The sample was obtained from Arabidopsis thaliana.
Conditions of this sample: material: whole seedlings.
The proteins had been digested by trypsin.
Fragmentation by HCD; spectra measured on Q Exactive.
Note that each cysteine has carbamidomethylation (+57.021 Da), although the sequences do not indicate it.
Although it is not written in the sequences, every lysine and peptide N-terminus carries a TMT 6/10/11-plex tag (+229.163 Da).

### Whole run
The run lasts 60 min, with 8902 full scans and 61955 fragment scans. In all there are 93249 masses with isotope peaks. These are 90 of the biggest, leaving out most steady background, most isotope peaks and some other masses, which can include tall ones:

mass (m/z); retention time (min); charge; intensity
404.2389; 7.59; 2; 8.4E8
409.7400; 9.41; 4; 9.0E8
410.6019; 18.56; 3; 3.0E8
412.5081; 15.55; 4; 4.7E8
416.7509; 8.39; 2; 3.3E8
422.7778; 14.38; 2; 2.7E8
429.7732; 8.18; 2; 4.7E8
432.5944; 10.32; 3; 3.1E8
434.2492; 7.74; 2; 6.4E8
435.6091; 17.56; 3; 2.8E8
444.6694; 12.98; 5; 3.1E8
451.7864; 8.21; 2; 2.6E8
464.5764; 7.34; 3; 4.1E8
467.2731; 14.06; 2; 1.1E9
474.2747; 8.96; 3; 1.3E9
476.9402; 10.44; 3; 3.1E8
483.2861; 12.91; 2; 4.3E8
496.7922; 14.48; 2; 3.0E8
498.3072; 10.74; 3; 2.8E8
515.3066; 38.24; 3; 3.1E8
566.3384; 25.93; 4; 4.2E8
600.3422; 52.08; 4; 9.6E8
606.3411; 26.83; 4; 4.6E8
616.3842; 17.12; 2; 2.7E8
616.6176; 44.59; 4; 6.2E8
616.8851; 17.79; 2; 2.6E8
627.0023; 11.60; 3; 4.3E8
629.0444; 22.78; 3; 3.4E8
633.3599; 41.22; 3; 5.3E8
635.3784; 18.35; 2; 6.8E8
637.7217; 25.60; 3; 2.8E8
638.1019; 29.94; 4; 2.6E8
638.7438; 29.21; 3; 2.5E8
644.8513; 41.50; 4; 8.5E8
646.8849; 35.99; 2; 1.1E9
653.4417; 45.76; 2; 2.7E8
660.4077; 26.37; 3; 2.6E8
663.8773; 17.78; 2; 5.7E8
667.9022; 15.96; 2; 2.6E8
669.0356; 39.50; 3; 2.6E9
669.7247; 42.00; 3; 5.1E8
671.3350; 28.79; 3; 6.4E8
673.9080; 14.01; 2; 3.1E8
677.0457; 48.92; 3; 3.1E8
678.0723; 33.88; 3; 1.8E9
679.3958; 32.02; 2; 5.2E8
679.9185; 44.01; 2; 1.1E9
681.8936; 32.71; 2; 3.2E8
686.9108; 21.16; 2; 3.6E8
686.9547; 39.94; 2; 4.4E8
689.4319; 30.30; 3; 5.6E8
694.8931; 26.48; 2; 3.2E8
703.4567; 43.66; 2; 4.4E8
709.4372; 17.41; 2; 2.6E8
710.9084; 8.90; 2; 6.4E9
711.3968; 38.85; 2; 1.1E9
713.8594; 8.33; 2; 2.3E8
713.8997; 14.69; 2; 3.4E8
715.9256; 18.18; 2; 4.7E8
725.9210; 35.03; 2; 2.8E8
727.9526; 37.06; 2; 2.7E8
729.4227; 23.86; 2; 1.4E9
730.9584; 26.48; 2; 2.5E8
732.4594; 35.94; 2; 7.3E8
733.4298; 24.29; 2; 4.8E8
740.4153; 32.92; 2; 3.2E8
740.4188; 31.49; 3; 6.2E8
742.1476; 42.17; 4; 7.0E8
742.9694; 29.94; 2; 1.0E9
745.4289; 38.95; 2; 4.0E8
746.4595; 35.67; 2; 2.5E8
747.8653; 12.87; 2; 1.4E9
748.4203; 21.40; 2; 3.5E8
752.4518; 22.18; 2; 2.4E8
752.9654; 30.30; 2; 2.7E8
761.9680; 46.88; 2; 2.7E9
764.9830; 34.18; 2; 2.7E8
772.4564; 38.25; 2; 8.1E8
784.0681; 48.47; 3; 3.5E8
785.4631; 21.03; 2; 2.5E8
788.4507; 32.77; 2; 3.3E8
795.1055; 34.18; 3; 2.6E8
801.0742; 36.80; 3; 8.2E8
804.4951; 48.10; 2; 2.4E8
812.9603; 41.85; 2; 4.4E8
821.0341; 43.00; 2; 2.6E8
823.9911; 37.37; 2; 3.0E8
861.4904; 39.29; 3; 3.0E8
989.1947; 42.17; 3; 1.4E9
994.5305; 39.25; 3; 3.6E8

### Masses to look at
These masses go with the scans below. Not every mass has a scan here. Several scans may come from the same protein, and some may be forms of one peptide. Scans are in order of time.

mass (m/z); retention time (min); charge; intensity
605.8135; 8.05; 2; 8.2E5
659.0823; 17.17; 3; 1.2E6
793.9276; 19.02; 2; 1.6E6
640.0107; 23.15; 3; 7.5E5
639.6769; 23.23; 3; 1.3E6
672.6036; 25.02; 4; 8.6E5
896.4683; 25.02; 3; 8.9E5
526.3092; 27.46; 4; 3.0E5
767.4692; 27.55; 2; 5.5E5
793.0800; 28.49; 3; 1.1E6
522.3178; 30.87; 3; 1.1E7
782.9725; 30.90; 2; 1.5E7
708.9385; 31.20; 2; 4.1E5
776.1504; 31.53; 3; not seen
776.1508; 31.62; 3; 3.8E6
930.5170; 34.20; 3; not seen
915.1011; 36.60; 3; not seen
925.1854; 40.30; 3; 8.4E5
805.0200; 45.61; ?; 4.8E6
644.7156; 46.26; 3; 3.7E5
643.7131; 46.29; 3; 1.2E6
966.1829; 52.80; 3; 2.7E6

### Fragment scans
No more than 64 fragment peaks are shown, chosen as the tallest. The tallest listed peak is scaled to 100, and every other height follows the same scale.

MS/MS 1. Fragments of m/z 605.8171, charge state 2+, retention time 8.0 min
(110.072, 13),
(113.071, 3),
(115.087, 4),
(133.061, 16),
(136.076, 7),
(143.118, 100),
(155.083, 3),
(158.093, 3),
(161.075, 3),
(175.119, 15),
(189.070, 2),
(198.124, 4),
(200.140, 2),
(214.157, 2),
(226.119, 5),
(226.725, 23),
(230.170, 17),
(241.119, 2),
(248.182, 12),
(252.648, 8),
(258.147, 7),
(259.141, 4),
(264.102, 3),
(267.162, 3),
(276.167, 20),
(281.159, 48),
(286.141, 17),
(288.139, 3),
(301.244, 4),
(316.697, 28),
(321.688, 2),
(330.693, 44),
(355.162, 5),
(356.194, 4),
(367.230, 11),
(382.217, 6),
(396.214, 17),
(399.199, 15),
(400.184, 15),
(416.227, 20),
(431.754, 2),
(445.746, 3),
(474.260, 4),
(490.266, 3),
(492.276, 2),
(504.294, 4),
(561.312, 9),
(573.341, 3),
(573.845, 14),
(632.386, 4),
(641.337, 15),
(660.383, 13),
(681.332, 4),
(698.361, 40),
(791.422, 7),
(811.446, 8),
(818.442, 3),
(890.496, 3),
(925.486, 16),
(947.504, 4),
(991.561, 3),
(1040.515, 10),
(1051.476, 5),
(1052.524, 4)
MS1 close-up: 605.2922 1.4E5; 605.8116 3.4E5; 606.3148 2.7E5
Rank 1: HHGVMVGMN
Certainty: 99%
From: Actin-8 (ACT8, Q96293) (or a close relative)
Ions assigned: y_1 = 133.061; y_2 = 264.102; b_1 = 367.230; b_2 = 504.294; b_3 = 561.312; b_4 = 660.383; b_4++ = 330.693; b_5 = 791.422; b_5++ = 396.214; b_6 = 890.496; b_6++ = 445.746; b_7 = 947.504; b_7++ = 474.260; b_4-H2O++ = 321.688; a_4 = 632.386; internal GVM = 288.139; Imm-H = 110.072; tag ion = 230.170

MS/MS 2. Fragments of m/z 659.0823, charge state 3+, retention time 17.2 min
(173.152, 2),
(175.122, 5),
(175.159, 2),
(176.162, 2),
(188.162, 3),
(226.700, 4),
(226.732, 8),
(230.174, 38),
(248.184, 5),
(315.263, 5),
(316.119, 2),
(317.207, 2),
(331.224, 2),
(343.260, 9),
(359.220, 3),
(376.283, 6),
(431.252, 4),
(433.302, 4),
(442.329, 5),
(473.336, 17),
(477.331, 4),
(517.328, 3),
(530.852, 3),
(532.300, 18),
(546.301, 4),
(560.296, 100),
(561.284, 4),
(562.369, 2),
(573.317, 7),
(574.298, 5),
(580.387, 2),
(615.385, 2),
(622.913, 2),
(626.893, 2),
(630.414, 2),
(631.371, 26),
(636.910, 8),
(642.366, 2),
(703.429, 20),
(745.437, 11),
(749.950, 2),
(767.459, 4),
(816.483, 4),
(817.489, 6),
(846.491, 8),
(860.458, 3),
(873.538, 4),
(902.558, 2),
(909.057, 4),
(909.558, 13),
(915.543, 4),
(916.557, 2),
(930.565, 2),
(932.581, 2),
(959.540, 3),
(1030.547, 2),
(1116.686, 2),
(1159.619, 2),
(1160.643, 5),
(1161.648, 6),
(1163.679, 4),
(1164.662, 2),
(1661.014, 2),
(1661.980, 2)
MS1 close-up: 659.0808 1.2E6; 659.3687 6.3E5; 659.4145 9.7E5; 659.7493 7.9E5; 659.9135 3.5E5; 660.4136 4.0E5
Rank 1: IVSESAVKPETK
Certainty: 99%
From: non-specific serine/threonine protein kinase (AN1_LOCUS14810, A0A654FCV0)
Ions assigned: y_1 = 376.283; y_2 = 477.331; y_4 = 703.429; y_5++ = 530.852; y_6++ = 580.387; y_10++ = 767.459; b_1 = 343.260; b_2 = 442.329; b_5 = 745.437; b_6 = 816.483; b_7 = 915.543; b_8++ = 636.910; b_10++ = 749.950; a_1 = 315.263; tag ion = 230.174; b_7 iso1 = 916.557

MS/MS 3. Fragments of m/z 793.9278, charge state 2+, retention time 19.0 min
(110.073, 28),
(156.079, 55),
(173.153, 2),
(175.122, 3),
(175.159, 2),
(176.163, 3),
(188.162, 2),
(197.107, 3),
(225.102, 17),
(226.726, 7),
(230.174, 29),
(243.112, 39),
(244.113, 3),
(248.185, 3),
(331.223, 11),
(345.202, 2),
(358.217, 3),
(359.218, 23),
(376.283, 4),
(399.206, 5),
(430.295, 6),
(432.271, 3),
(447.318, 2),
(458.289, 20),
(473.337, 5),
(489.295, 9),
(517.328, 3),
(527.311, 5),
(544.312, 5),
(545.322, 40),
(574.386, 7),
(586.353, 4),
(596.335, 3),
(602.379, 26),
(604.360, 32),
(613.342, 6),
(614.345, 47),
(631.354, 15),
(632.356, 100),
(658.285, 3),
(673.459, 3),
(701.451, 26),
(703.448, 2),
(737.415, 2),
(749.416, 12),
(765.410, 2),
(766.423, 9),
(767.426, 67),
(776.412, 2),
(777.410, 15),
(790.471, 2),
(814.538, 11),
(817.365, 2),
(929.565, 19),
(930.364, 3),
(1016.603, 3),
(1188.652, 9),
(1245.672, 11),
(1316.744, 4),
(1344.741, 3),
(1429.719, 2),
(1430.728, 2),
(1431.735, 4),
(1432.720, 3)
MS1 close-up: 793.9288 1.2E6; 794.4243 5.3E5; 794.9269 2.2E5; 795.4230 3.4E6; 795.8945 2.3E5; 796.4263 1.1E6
Rank 1: TTGIVLDSGDGVSH
Certainty: 99%
From: Actin-8 (ACT8, Q96293) (or a close relative)
Ions assigned: y_1 = 156.079; y_2 = 243.112; y_4 = 399.206; y_7 = 658.285; b_1 = 331.223; b_2 = 432.271; b_3 = 489.295; b_4 = 602.379; b_5 = 701.451; b_6 = 814.538; b_7 = 929.565; b_8 = 1016.603; b_10 = 1188.652; b_11 = 1245.672; b_12 = 1344.741; y_2-H2O = 225.102; a_4 = 574.386; a_5 = 673.459; a_12 = 1316.744; Imm-H = 110.073; tag ion = 230.174; y_2 iso1 = 244.113

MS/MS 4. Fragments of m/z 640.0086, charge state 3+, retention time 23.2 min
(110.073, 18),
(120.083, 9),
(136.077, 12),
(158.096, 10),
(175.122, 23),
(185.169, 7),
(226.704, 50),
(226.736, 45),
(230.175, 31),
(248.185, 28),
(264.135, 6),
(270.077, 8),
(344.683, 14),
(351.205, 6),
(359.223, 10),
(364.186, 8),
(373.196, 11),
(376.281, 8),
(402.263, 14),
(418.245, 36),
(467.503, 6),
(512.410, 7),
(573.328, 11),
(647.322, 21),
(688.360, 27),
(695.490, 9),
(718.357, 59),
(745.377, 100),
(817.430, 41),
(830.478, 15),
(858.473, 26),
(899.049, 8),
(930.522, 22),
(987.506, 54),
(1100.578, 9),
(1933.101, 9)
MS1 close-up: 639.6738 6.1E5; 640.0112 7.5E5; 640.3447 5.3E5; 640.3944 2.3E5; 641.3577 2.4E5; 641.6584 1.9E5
Rank 1: TAGNDGLELVANDSGVR at M+1
Certainty: 99%
From: At5g02890 (At5g02890, Q9LYZ6)
Ions assigned: y_1 = 175.122; y_4 = 418.245; y_6 = 647.322; y_7 = 718.357; y_8 = 817.430; y_9 = 930.522; b_2 = 402.263; b_4 = 573.328; b_5 = 688.360; b_6 = 745.377; b_7 = 858.473; b_8 = 987.506; b_9 = 1100.578; y_1-NH3 = 158.096; a_7 = 830.478; tag ion = 230.175

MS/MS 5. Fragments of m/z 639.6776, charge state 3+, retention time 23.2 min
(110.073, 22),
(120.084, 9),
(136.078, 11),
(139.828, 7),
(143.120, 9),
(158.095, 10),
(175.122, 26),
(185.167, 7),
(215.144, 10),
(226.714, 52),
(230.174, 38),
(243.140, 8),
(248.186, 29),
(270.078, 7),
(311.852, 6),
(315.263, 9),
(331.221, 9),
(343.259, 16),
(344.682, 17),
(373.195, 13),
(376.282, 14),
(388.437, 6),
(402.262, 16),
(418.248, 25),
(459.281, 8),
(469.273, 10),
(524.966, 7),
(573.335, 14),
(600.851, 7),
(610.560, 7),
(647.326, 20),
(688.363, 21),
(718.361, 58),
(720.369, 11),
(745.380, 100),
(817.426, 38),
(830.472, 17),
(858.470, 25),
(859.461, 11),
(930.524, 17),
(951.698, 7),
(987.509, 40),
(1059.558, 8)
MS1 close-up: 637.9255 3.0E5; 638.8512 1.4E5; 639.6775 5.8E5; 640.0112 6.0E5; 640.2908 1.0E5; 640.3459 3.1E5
Rank 1: TAGNDGLELVANDSGVR
Certainty: 99%
From: At5g02890 (At5g02890, Q9LYZ6)
Ions assigned: y_1 = 175.122; y_4 = 418.248; y_6 = 647.326; y_7 = 718.361; y_8 = 817.426; y_9 = 930.524; y_10 = 1059.558; b_1 = 331.221; b_2 = 402.262; b_3 = 459.281; b_4 = 573.335; b_5 = 688.363; b_6 = 745.380; b_7 = 858.470; b_8 = 987.509; y_1-NH3 = 158.095; a_7 = 830.472; internal LE-CO = 215.144; internal LE = 243.140; tag ion = 230.174; b_7 iso1 = 859.461

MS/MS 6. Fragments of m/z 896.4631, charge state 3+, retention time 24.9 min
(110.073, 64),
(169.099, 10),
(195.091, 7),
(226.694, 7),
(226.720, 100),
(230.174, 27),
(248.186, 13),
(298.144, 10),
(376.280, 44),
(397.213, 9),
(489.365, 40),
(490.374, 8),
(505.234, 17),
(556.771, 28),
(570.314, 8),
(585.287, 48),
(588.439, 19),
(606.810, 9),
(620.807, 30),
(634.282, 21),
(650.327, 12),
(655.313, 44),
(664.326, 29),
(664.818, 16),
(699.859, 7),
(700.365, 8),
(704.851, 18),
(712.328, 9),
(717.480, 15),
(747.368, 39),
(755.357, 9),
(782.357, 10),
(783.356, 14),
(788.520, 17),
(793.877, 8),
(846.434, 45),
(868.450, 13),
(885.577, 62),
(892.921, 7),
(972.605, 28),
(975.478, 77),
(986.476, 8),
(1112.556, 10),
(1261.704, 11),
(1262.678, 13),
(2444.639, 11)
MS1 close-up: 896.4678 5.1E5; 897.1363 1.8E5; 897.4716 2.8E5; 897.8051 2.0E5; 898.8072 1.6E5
Rank 1: CDELVEHGASVCESPAEVIK
Certainty: 99%
From: Glyoxylate/succinic semialdehyde reductase 1 (GLYR1, Q9LSV0)
Ions assigned: y_1 = 376.280; y_2 = 489.365; y_3 = 588.439; y_4 = 717.480; y_5 = 788.520; y_6 = 885.577; y_7 = 972.605; y_9 = 1261.704; b_2 = 505.234; b_3 = 634.282; b_4 = 747.368; b_5 = 846.434; b_6 = 975.478; b_7 = 1112.556; b_7++ = 556.771; b_8++ = 585.287; b_9++ = 620.807; b_10++ = 664.326; b_12++ = 793.877; b_10-H2O++ = 655.313; b_11-H2O++ = 704.851; b_14-H2O++ = 892.921; internal PA = 169.099; internal HG = 195.091; internal PAE = 298.144; internal PAEV = 397.213; Imm-H = 110.073; tag ion = 230.174; y_2 iso1 = 490.374; b_10++ iso1 = 664.818

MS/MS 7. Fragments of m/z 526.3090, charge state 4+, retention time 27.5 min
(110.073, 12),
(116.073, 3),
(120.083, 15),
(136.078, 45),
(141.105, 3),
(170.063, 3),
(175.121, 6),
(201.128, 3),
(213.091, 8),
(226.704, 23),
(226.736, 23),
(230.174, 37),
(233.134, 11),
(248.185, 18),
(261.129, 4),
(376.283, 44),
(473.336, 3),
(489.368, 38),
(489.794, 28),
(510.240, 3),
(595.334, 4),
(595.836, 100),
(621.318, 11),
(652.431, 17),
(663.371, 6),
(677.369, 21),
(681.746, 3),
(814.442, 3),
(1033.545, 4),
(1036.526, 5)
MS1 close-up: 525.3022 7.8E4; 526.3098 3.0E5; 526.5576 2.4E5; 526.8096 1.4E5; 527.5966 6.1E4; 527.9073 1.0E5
Rank 1: FEDKPDYPYLK
Certainty: 99%
From: Casein kinase 1-like protein 8 (CKL8, Q9LSX4)
Ions assigned: y_1 = 376.283; y_2 = 489.368; y_3 = 652.431; b_3 = 621.318; b_4++ = 489.794; b_6++ = 595.836; b_7++ = 677.369; internal PD = 213.091; internal YP-CO = 233.134; internal YP = 261.129; Imm-F = 120.083; Imm-Y = 136.078; tag ion = 230.174

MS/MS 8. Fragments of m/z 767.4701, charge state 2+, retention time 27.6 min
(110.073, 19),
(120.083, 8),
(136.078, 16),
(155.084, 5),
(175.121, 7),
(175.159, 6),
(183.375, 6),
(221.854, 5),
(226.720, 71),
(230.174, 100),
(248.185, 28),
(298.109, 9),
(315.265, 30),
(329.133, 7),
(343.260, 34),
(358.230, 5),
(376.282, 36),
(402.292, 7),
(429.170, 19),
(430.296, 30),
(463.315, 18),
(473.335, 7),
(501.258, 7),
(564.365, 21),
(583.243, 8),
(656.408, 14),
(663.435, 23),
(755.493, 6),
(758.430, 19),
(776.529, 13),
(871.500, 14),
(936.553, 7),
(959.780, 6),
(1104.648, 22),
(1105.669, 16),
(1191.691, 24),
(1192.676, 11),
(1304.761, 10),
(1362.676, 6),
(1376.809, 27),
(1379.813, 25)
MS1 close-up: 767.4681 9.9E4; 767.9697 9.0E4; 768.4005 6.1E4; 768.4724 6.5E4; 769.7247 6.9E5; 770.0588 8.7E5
Rank 1: ISPACIVTSK
Certainty: 99%
From: At5g02890 (At5g02890, Q9LYZ6)
Ions assigned: y_1 = 376.282; y_2 = 463.315; y_3 = 564.365; y_4 = 663.435; y_5 = 776.529; y_6 = 936.553; y_8 = 1104.648; y_9 = 1191.691; b_1 = 343.260; b_2 = 430.296; b_5 = 758.430; b_6 = 871.500; a_1 = 315.265; a_2 = 402.292; internal PAC = 329.133; tag ion = 230.174; y_8 iso1 = 1105.669; y_9 iso1 = 1192.676

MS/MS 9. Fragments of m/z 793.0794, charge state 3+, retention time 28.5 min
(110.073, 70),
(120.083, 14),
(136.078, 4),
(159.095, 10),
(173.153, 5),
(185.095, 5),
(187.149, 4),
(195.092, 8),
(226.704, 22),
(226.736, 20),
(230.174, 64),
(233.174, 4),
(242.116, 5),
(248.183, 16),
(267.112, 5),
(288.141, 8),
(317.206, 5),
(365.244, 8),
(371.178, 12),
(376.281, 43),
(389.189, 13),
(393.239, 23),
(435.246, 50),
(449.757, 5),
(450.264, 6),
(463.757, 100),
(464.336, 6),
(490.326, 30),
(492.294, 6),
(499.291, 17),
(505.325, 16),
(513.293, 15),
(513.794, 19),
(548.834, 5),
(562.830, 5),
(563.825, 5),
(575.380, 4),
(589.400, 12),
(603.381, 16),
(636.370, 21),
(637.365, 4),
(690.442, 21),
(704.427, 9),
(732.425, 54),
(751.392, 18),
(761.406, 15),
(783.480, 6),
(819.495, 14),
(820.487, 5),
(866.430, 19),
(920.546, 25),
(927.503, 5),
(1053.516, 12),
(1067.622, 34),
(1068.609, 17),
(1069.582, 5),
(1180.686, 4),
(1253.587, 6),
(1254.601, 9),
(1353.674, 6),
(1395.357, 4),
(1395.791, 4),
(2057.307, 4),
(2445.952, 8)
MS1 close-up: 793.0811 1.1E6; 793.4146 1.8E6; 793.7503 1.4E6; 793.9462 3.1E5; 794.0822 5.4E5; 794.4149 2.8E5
Rank 1: YPIEHGVVSNWDDMEK
Certainty: 99%
From: Actin-8 (ACT8, Q96293) (or a close relative)
Ions assigned: y_1 = 376.281; y_2 = 505.325; y_3 = 636.370; y_4 = 751.392; y_5 = 866.430; y_8 = 1253.587; b_1 = 393.239; b_3 = 603.381; b_4 = 732.425; b_5++ = 435.246; b_6++ = 463.757; b_7++ = 513.293; b_8++ = 562.830; a_1 = 365.244; a_3 = 575.380; a_4 = 704.427; internal HG = 195.092; internal EH = 267.112; Imm-H = 110.073; Imm-Y = 136.078; Imm-W = 159.095; tag ion = 230.174; b_7++ iso1 = 513.794; y_3 iso1 = 637.365

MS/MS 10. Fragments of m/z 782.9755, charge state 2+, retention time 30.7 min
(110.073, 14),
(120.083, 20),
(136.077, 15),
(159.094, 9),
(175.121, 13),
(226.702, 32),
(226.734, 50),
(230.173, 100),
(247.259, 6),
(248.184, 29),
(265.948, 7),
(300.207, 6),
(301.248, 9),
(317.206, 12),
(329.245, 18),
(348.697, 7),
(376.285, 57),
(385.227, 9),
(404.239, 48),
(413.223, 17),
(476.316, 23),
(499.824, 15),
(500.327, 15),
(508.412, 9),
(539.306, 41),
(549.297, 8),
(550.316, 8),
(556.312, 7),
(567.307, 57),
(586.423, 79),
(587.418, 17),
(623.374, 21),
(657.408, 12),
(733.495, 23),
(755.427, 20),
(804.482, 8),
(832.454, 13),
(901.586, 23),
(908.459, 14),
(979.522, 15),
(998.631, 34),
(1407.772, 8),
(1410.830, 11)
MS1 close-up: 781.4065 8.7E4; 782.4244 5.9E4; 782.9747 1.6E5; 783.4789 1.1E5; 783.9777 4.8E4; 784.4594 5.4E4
Rank 1: SSYPPAFPLK
Certainty: 99%
From: Glyoxylate/succinic semialdehyde reductase 1 (GLYR1, Q9LSV0)
Ions assigned: y_1 = 376.285; y_3 = 586.423; y_4 = 733.495; y_6 = 901.586; y_7 = 998.631; y_7++ = 499.824; b_1 = 317.206; b_2 = 404.239; b_3 = 567.307; b_6 = 832.454; b_7 = 979.522; b_3-H2O = 549.297; a_3 = 539.306; internal PPAF = 413.223; internal PPAFPL = 623.374; Imm-F = 120.083; Imm-Y = 136.077; tag ion = 230.173; y_7++ iso1 = 500.327; y_3 iso1 = 587.418

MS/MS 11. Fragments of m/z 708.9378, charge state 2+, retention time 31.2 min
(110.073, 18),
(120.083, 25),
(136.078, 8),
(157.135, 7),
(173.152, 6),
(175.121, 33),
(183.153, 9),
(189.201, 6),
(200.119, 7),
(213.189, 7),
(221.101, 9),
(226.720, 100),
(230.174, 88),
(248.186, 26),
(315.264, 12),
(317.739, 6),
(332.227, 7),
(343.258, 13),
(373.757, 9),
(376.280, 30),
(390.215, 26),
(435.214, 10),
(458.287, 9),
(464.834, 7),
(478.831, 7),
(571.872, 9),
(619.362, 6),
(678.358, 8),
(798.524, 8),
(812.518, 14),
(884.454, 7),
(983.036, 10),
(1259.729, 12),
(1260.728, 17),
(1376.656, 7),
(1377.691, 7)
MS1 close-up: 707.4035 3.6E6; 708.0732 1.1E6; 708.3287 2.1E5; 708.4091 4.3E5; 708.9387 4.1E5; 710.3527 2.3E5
Rank 1: unassigned

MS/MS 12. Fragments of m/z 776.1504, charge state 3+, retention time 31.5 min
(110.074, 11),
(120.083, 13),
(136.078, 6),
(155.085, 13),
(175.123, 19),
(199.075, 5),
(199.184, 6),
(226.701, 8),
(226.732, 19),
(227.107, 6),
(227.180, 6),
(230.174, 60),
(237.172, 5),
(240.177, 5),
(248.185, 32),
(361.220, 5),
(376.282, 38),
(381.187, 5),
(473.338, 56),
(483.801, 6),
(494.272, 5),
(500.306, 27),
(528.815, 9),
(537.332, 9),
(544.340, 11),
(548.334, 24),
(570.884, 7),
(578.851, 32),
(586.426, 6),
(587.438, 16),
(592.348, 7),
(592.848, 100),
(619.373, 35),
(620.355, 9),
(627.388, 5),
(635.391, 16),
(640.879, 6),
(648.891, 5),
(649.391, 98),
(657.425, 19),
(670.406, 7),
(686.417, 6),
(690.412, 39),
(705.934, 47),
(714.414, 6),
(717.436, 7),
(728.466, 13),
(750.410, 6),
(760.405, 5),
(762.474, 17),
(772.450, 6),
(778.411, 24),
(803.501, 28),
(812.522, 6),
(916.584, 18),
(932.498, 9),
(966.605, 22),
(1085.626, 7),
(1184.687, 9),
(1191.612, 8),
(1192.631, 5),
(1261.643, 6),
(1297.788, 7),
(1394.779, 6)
Rank 1: KPAEDGQLIILAAGDK
Certainty: 99%
From: Glyoxylate/succinic semialdehyde reductase 1 (GLYR1, Q9LSV0)
Ions assigned: y_1 = 376.282; y_3 = 548.334; y_4 = 619.373; y_5 = 690.412; y_6 = 803.501; y_7 = 916.584; b_1 = 587.438; b_5++ = 500.306; b_6++ = 528.815; b_7 = 1184.687; b_7++ = 592.848; b_8++ = 649.391; b_9++ = 705.934; b_10++ = 762.474; b_8-NH3++ = 640.879; internal LI-CO = 199.184; internal LI = 227.180; tag ion = 230.174

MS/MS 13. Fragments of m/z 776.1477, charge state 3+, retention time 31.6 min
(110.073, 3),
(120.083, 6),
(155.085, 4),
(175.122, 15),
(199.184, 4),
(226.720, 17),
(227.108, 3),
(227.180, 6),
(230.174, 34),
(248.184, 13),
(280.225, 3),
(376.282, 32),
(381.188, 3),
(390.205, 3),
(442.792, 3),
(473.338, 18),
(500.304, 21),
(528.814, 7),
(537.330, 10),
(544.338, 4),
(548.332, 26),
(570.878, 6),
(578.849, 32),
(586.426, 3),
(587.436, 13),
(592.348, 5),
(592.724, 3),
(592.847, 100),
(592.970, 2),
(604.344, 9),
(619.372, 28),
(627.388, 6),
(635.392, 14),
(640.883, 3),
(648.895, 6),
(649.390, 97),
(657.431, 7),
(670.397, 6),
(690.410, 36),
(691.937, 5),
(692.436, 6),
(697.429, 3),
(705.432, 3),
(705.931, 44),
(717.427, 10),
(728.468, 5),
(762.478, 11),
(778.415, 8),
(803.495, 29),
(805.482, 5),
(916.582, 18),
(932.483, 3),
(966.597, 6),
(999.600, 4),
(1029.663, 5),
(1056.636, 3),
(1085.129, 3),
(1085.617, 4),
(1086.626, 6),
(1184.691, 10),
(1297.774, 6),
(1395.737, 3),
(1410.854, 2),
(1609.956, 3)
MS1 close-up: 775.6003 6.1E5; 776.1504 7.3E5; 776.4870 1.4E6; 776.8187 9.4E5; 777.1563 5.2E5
Same precursor as scan 12 and at about the same time. Shared peaks include scan 12's b_9++, b_10++, y_1, y_3, y_4, y_5, y_6 and y_7.
Rank 1: KPAEDGQLIILAAGDK
Certainty: 99%
From: Glyoxylate/succinic semialdehyde reductase 1 (GLYR1, Q9LSV0)
Ions assigned: y_1 = 376.282; y_3 = 548.332; y_4 = 619.372; y_5 = 690.410; y_6 = 803.495; y_7 = 916.582; y_8 = 1029.663; b_1 = 587.436; b_4++ = 442.792; b_5 = 999.600; b_5++ = 500.304; b_6 = 1056.636; b_6++ = 528.814; b_7 = 1184.691; b_7++ = 592.847; b_8 = 1297.774; b_8++ = 649.390; b_9 = 1410.854; b_9++ = 705.931; b_10++ = 762.478; y_10-NH3++ = 627.388; b_8-NH3++ = 640.883; b_9-NH3++ = 697.429; internal LI-CO = 199.184; internal LI = 227.180; tag ion = 230.174

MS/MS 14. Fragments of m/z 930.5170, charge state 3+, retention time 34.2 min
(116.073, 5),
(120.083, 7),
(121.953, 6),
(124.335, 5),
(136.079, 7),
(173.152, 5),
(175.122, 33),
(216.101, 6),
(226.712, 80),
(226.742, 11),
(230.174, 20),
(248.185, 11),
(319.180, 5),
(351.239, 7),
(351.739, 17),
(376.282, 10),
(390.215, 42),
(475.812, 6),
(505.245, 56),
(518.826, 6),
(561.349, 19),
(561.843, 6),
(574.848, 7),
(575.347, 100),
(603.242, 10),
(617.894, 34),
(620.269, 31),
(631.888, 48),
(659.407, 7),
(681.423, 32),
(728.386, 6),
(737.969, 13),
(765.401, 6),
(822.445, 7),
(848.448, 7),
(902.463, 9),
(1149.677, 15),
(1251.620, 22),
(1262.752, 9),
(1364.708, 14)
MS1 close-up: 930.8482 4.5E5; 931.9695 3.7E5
Rank 1: KDLYGNIVLSGGTTM[+15.9949]FSGIADR
Certainty: 90%
From: Actin-8 (ACT8, Q96293) (or a close relative)
Ions assigned: y_1 = 175.122; y_7 = 765.401; b_2++ = 351.739; b_6 = 1149.677; b_6++ = 575.347; b_7 = 1262.752; b_7++ = 631.888; b_8++ = 681.423; b_9++ = 737.969; y_8-CH4SO = 848.448; y_13-CH4SO = 1251.620; y_14-CH4SO = 1364.708; internal GGT = 216.101; Imm-F = 120.083; Imm-Y = 136.079; tag ion = 230.174

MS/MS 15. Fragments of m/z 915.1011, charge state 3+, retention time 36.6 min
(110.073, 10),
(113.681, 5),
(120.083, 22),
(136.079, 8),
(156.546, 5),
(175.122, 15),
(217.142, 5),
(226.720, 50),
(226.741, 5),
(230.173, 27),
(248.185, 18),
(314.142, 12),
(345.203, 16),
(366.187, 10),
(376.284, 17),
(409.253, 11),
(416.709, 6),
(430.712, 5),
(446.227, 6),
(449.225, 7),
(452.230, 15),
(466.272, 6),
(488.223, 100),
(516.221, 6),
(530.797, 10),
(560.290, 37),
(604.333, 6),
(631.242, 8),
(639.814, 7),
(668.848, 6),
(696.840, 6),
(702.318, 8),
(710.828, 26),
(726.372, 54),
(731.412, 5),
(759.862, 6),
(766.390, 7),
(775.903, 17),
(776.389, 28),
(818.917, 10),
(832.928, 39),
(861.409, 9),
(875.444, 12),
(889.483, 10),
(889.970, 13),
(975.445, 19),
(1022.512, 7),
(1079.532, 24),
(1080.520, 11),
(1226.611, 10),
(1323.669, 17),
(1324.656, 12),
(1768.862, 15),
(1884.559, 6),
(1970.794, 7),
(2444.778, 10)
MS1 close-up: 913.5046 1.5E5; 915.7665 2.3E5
Rank 1: N[+0.9840]DRDEDPSFNPFGFVTDNPSSR
Certainty: 99%
From: hypothetical protein (At1g52510, A0A178W824)
Ions assigned: y_1 = 175.122; y_5 = 560.290; y_8 = 875.444; y_9 = 1022.512; y_10 = 1079.532; y_11 = 1226.611; y_12 = 1323.669; y_16 = 1768.862; b_1 = 345.203; b_4++ = 366.187; b_5++ = 430.712; b_6 = 975.445; b_6++ = 488.223; b_10++ = 710.828; b_13++ = 861.409; b_10-NH3++ = 702.318; internal PFGF = 449.225; internal DRDE = 516.221; Imm-F = 120.083; tag ion = 230.173; y_10 iso1 = 1080.520; y_12 iso1 = 1324.656

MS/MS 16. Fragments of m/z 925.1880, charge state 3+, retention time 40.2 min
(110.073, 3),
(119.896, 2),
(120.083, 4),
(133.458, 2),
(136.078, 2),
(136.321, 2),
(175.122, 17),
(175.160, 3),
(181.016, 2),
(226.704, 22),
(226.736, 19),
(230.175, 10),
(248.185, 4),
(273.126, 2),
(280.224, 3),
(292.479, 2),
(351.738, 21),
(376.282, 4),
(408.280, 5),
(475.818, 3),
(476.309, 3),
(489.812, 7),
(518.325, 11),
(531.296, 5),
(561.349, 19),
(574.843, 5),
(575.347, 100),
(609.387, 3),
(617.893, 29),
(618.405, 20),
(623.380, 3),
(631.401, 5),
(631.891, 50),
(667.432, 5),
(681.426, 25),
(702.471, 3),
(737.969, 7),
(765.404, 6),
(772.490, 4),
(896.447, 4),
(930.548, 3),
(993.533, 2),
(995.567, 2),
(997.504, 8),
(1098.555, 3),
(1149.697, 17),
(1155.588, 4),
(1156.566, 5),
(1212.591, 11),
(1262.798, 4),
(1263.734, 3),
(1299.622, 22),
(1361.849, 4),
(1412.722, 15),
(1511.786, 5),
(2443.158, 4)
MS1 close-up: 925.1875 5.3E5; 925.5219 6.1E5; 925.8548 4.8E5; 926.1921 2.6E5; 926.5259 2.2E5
Compared with scan 14, this peptide measures about 15.99 Da lighter. The peaks in common include scan 14's b_2++, b_6, b_6++, b_7++, b_8++, b_9++, y_1 and y_7.
Rank 1: KDLYGNIVLSGGTTMFSGIADR
Certainty: 99%
From: Actin-8 (ACT8, Q96293) (or a close relative)
Ions assigned: y_1 = 175.122; y_5 = 531.296; y_7 = 765.404; y_8 = 896.447; y_9 = 997.504; y_10 = 1098.555; y_12 = 1212.591; y_13 = 1299.622; y_14 = 1412.722; y_15 = 1511.786; b_2 = 702.471; b_2++ = 351.738; b_3++ = 408.280; b_4++ = 489.812; b_5++ = 518.325; b_6 = 1149.697; b_6++ = 575.347; b_7++ = 631.891; b_8 = 1361.849; b_8++ = 681.426; b_9++ = 737.969; y_2-NH3 = 273.126; b_7-NH3++ = 623.380; b_10-H2O++ = 772.490; b_14-H2O++ = 930.548; Imm-F = 120.083; Imm-Y = 136.078; tag ion = 230.175

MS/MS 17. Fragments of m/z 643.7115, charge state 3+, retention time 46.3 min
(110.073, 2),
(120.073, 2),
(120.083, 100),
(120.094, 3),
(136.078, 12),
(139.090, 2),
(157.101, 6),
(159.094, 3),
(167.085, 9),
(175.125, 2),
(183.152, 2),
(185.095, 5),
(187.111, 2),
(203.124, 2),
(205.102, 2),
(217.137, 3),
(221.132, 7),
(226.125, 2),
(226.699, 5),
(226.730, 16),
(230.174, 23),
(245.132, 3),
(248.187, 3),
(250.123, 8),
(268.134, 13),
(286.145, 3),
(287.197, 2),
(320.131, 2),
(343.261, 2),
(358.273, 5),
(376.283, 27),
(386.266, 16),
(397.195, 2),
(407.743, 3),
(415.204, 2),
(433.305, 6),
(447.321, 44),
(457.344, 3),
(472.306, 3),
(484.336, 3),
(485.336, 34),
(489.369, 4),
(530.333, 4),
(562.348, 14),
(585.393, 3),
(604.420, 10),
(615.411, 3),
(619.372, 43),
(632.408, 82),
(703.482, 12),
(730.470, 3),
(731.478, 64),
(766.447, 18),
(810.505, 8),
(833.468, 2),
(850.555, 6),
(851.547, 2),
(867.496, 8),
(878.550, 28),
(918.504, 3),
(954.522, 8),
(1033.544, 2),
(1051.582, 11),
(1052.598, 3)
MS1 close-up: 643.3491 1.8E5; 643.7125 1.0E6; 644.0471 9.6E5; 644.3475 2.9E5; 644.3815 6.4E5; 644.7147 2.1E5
Rank 1: GVVFVFPSTFGDAK
Certainty: 99%
From: At5g02890 (At5g02890, Q9LYZ6)
Ions assigned: y_1 = 376.283; y_2 = 447.321; y_3 = 562.348; y_4 = 619.372; y_5 = 766.447; y_6 = 867.496; y_7 = 954.522; y_8 = 1051.582; b_1 = 287.197; b_2 = 386.266; b_3 = 485.336; b_4 = 632.408; b_5 = 731.478; b_6 = 878.550; a_2 = 358.273; a_3 = 457.344; a_4 = 604.420; a_5 = 703.482; a_6 = 850.555; internal PS-CO = 157.101; internal PS-H2O = 167.085; internal PS = 185.095; internal FG = 205.102; internal FP-CO = 217.137; internal FP = 245.132; internal PST-H2O = 268.134; internal PST = 286.145; internal FGD = 320.131; Imm-F = 120.083; tag ion = 230.174; a_6 iso1 = 851.547; y_8 iso1 = 1052.598

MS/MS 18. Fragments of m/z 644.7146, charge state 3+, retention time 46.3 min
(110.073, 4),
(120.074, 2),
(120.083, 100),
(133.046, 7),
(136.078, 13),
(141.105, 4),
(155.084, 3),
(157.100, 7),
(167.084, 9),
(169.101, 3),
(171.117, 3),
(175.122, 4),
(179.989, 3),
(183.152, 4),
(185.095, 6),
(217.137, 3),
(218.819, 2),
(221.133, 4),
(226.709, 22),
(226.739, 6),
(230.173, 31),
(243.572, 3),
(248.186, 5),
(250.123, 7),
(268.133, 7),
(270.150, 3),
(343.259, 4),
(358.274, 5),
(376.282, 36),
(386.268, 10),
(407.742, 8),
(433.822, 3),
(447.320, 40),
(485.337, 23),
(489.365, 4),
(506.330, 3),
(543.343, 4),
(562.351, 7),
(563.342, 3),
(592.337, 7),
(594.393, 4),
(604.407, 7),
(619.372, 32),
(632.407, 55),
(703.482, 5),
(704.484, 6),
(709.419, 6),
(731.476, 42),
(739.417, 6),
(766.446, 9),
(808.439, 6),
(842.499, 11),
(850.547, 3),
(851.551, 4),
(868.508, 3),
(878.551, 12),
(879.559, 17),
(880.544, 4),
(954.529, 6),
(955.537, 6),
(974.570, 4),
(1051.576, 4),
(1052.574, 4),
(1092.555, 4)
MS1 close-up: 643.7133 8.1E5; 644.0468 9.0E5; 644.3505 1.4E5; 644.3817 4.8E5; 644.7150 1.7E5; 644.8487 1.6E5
Rank 1: GVVFVFPSTFGDAK at M+3
Certainty: 99%
From: At5g02890 (At5g02890, Q9LYZ6)
Ions assigned: y_1 = 376.282; y_2 = 447.320; y_3 = 562.351; y_4 = 619.372; y_5 = 766.446; y_7 = 954.529; y_8 = 1051.576; b_2 = 386.268; b_3 = 485.337; b_4 = 632.407; b_5 = 731.476; b_6 = 878.551; a_2 = 358.274; a_4 = 604.407; a_5 = 703.482; a_6 = 850.547; internal PS-CO = 157.100; internal PS-H2O = 167.084; internal PS = 185.095; Imm-F = 120.083; tag ion = 230.173; a_5 iso1 = 704.484; a_6 iso1 = 851.551; b_6 iso1 = 879.559; y_7 iso1 = 955.537; y_8 iso1 = 1052.574

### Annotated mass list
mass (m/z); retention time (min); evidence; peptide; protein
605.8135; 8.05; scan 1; HHGVMVGMN; ACT8 (or a close relative)
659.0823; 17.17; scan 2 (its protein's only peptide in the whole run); IVSESAVKPETK; non-specific serine/threonine protein kinase (A0A654FCV0) (rests on one peptide)
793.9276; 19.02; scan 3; TTGIVLDSGDGVSH; ACT8 (or a close relative)
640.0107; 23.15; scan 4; TAGNDGLELVANDSGVR at M+1; At5g02890 (Q9LYZ6)
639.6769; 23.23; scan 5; TAGNDGLELVANDSGVR; At5g02890 (Q9LYZ6)
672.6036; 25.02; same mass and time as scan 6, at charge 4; CDELVEHGASVCESPAEVIK; GLYR1
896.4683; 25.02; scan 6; CDELVEHGASVCESPAEVIK; GLYR1
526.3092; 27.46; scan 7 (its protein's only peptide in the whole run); FEDKPDYPYLK; CKL8 (rests on one peptide)
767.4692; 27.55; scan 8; ISPACIVTSK; At5g02890 (Q9LYZ6)
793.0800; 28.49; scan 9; YPIEHGVVSNWDDMEK; ACT8 (or a close relative)
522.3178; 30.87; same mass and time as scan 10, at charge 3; SSYPPAFPLK; GLYR1
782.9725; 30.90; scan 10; SSYPPAFPLK; GLYR1
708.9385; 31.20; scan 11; unknown; -
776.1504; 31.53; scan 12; KPAEDGQLIILAAGDK; GLYR1
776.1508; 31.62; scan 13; KPAEDGQLIILAAGDK; GLYR1
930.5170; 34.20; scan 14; KDLYGNIVLSGGTTM[+15.9949]FSGIADR; ACT8 (or a close relative)
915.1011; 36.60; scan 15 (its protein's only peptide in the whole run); N[+0.9840]DRDEDPSFNPFGFVTDNPSSR; hypothetical protein (A0A178W824) (rests on one peptide)
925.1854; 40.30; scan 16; KDLYGNIVLSGGTTMFSGIADR; ACT8 (or a close relative)
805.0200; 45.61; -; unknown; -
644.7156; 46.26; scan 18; GVVFVFPSTFGDAK at M+3; At5g02890 (Q9LYZ6)
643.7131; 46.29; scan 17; GVVFVFPSTFGDAK; At5g02890 (Q9LYZ6)
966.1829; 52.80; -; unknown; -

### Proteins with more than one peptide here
- Scans 1, 3, 9, 14 and 16: 4 peptides of Actin-8 (ACT8, Q96293). These scans cover residues 42-50, 71-86, 150-163 and 293-314 of its 377 residues. Each could also come from a close relative.
- Scans 4, 5, 8, 17 and 18: 3 peptides of At5g02890 (At5g02890, Q9LYZ6). These scans cover residues 92-108, 243-252 and 328-341 of its 353 residues.
- Scans 6, 10, 12 and 13: 3 peptides of Glyoxylate/succinic semialdehyde reductase 1 (GLYR1, Q9LSV0). These scans cover residues 36-55, 125-140 and 225-234 of its 289 residues.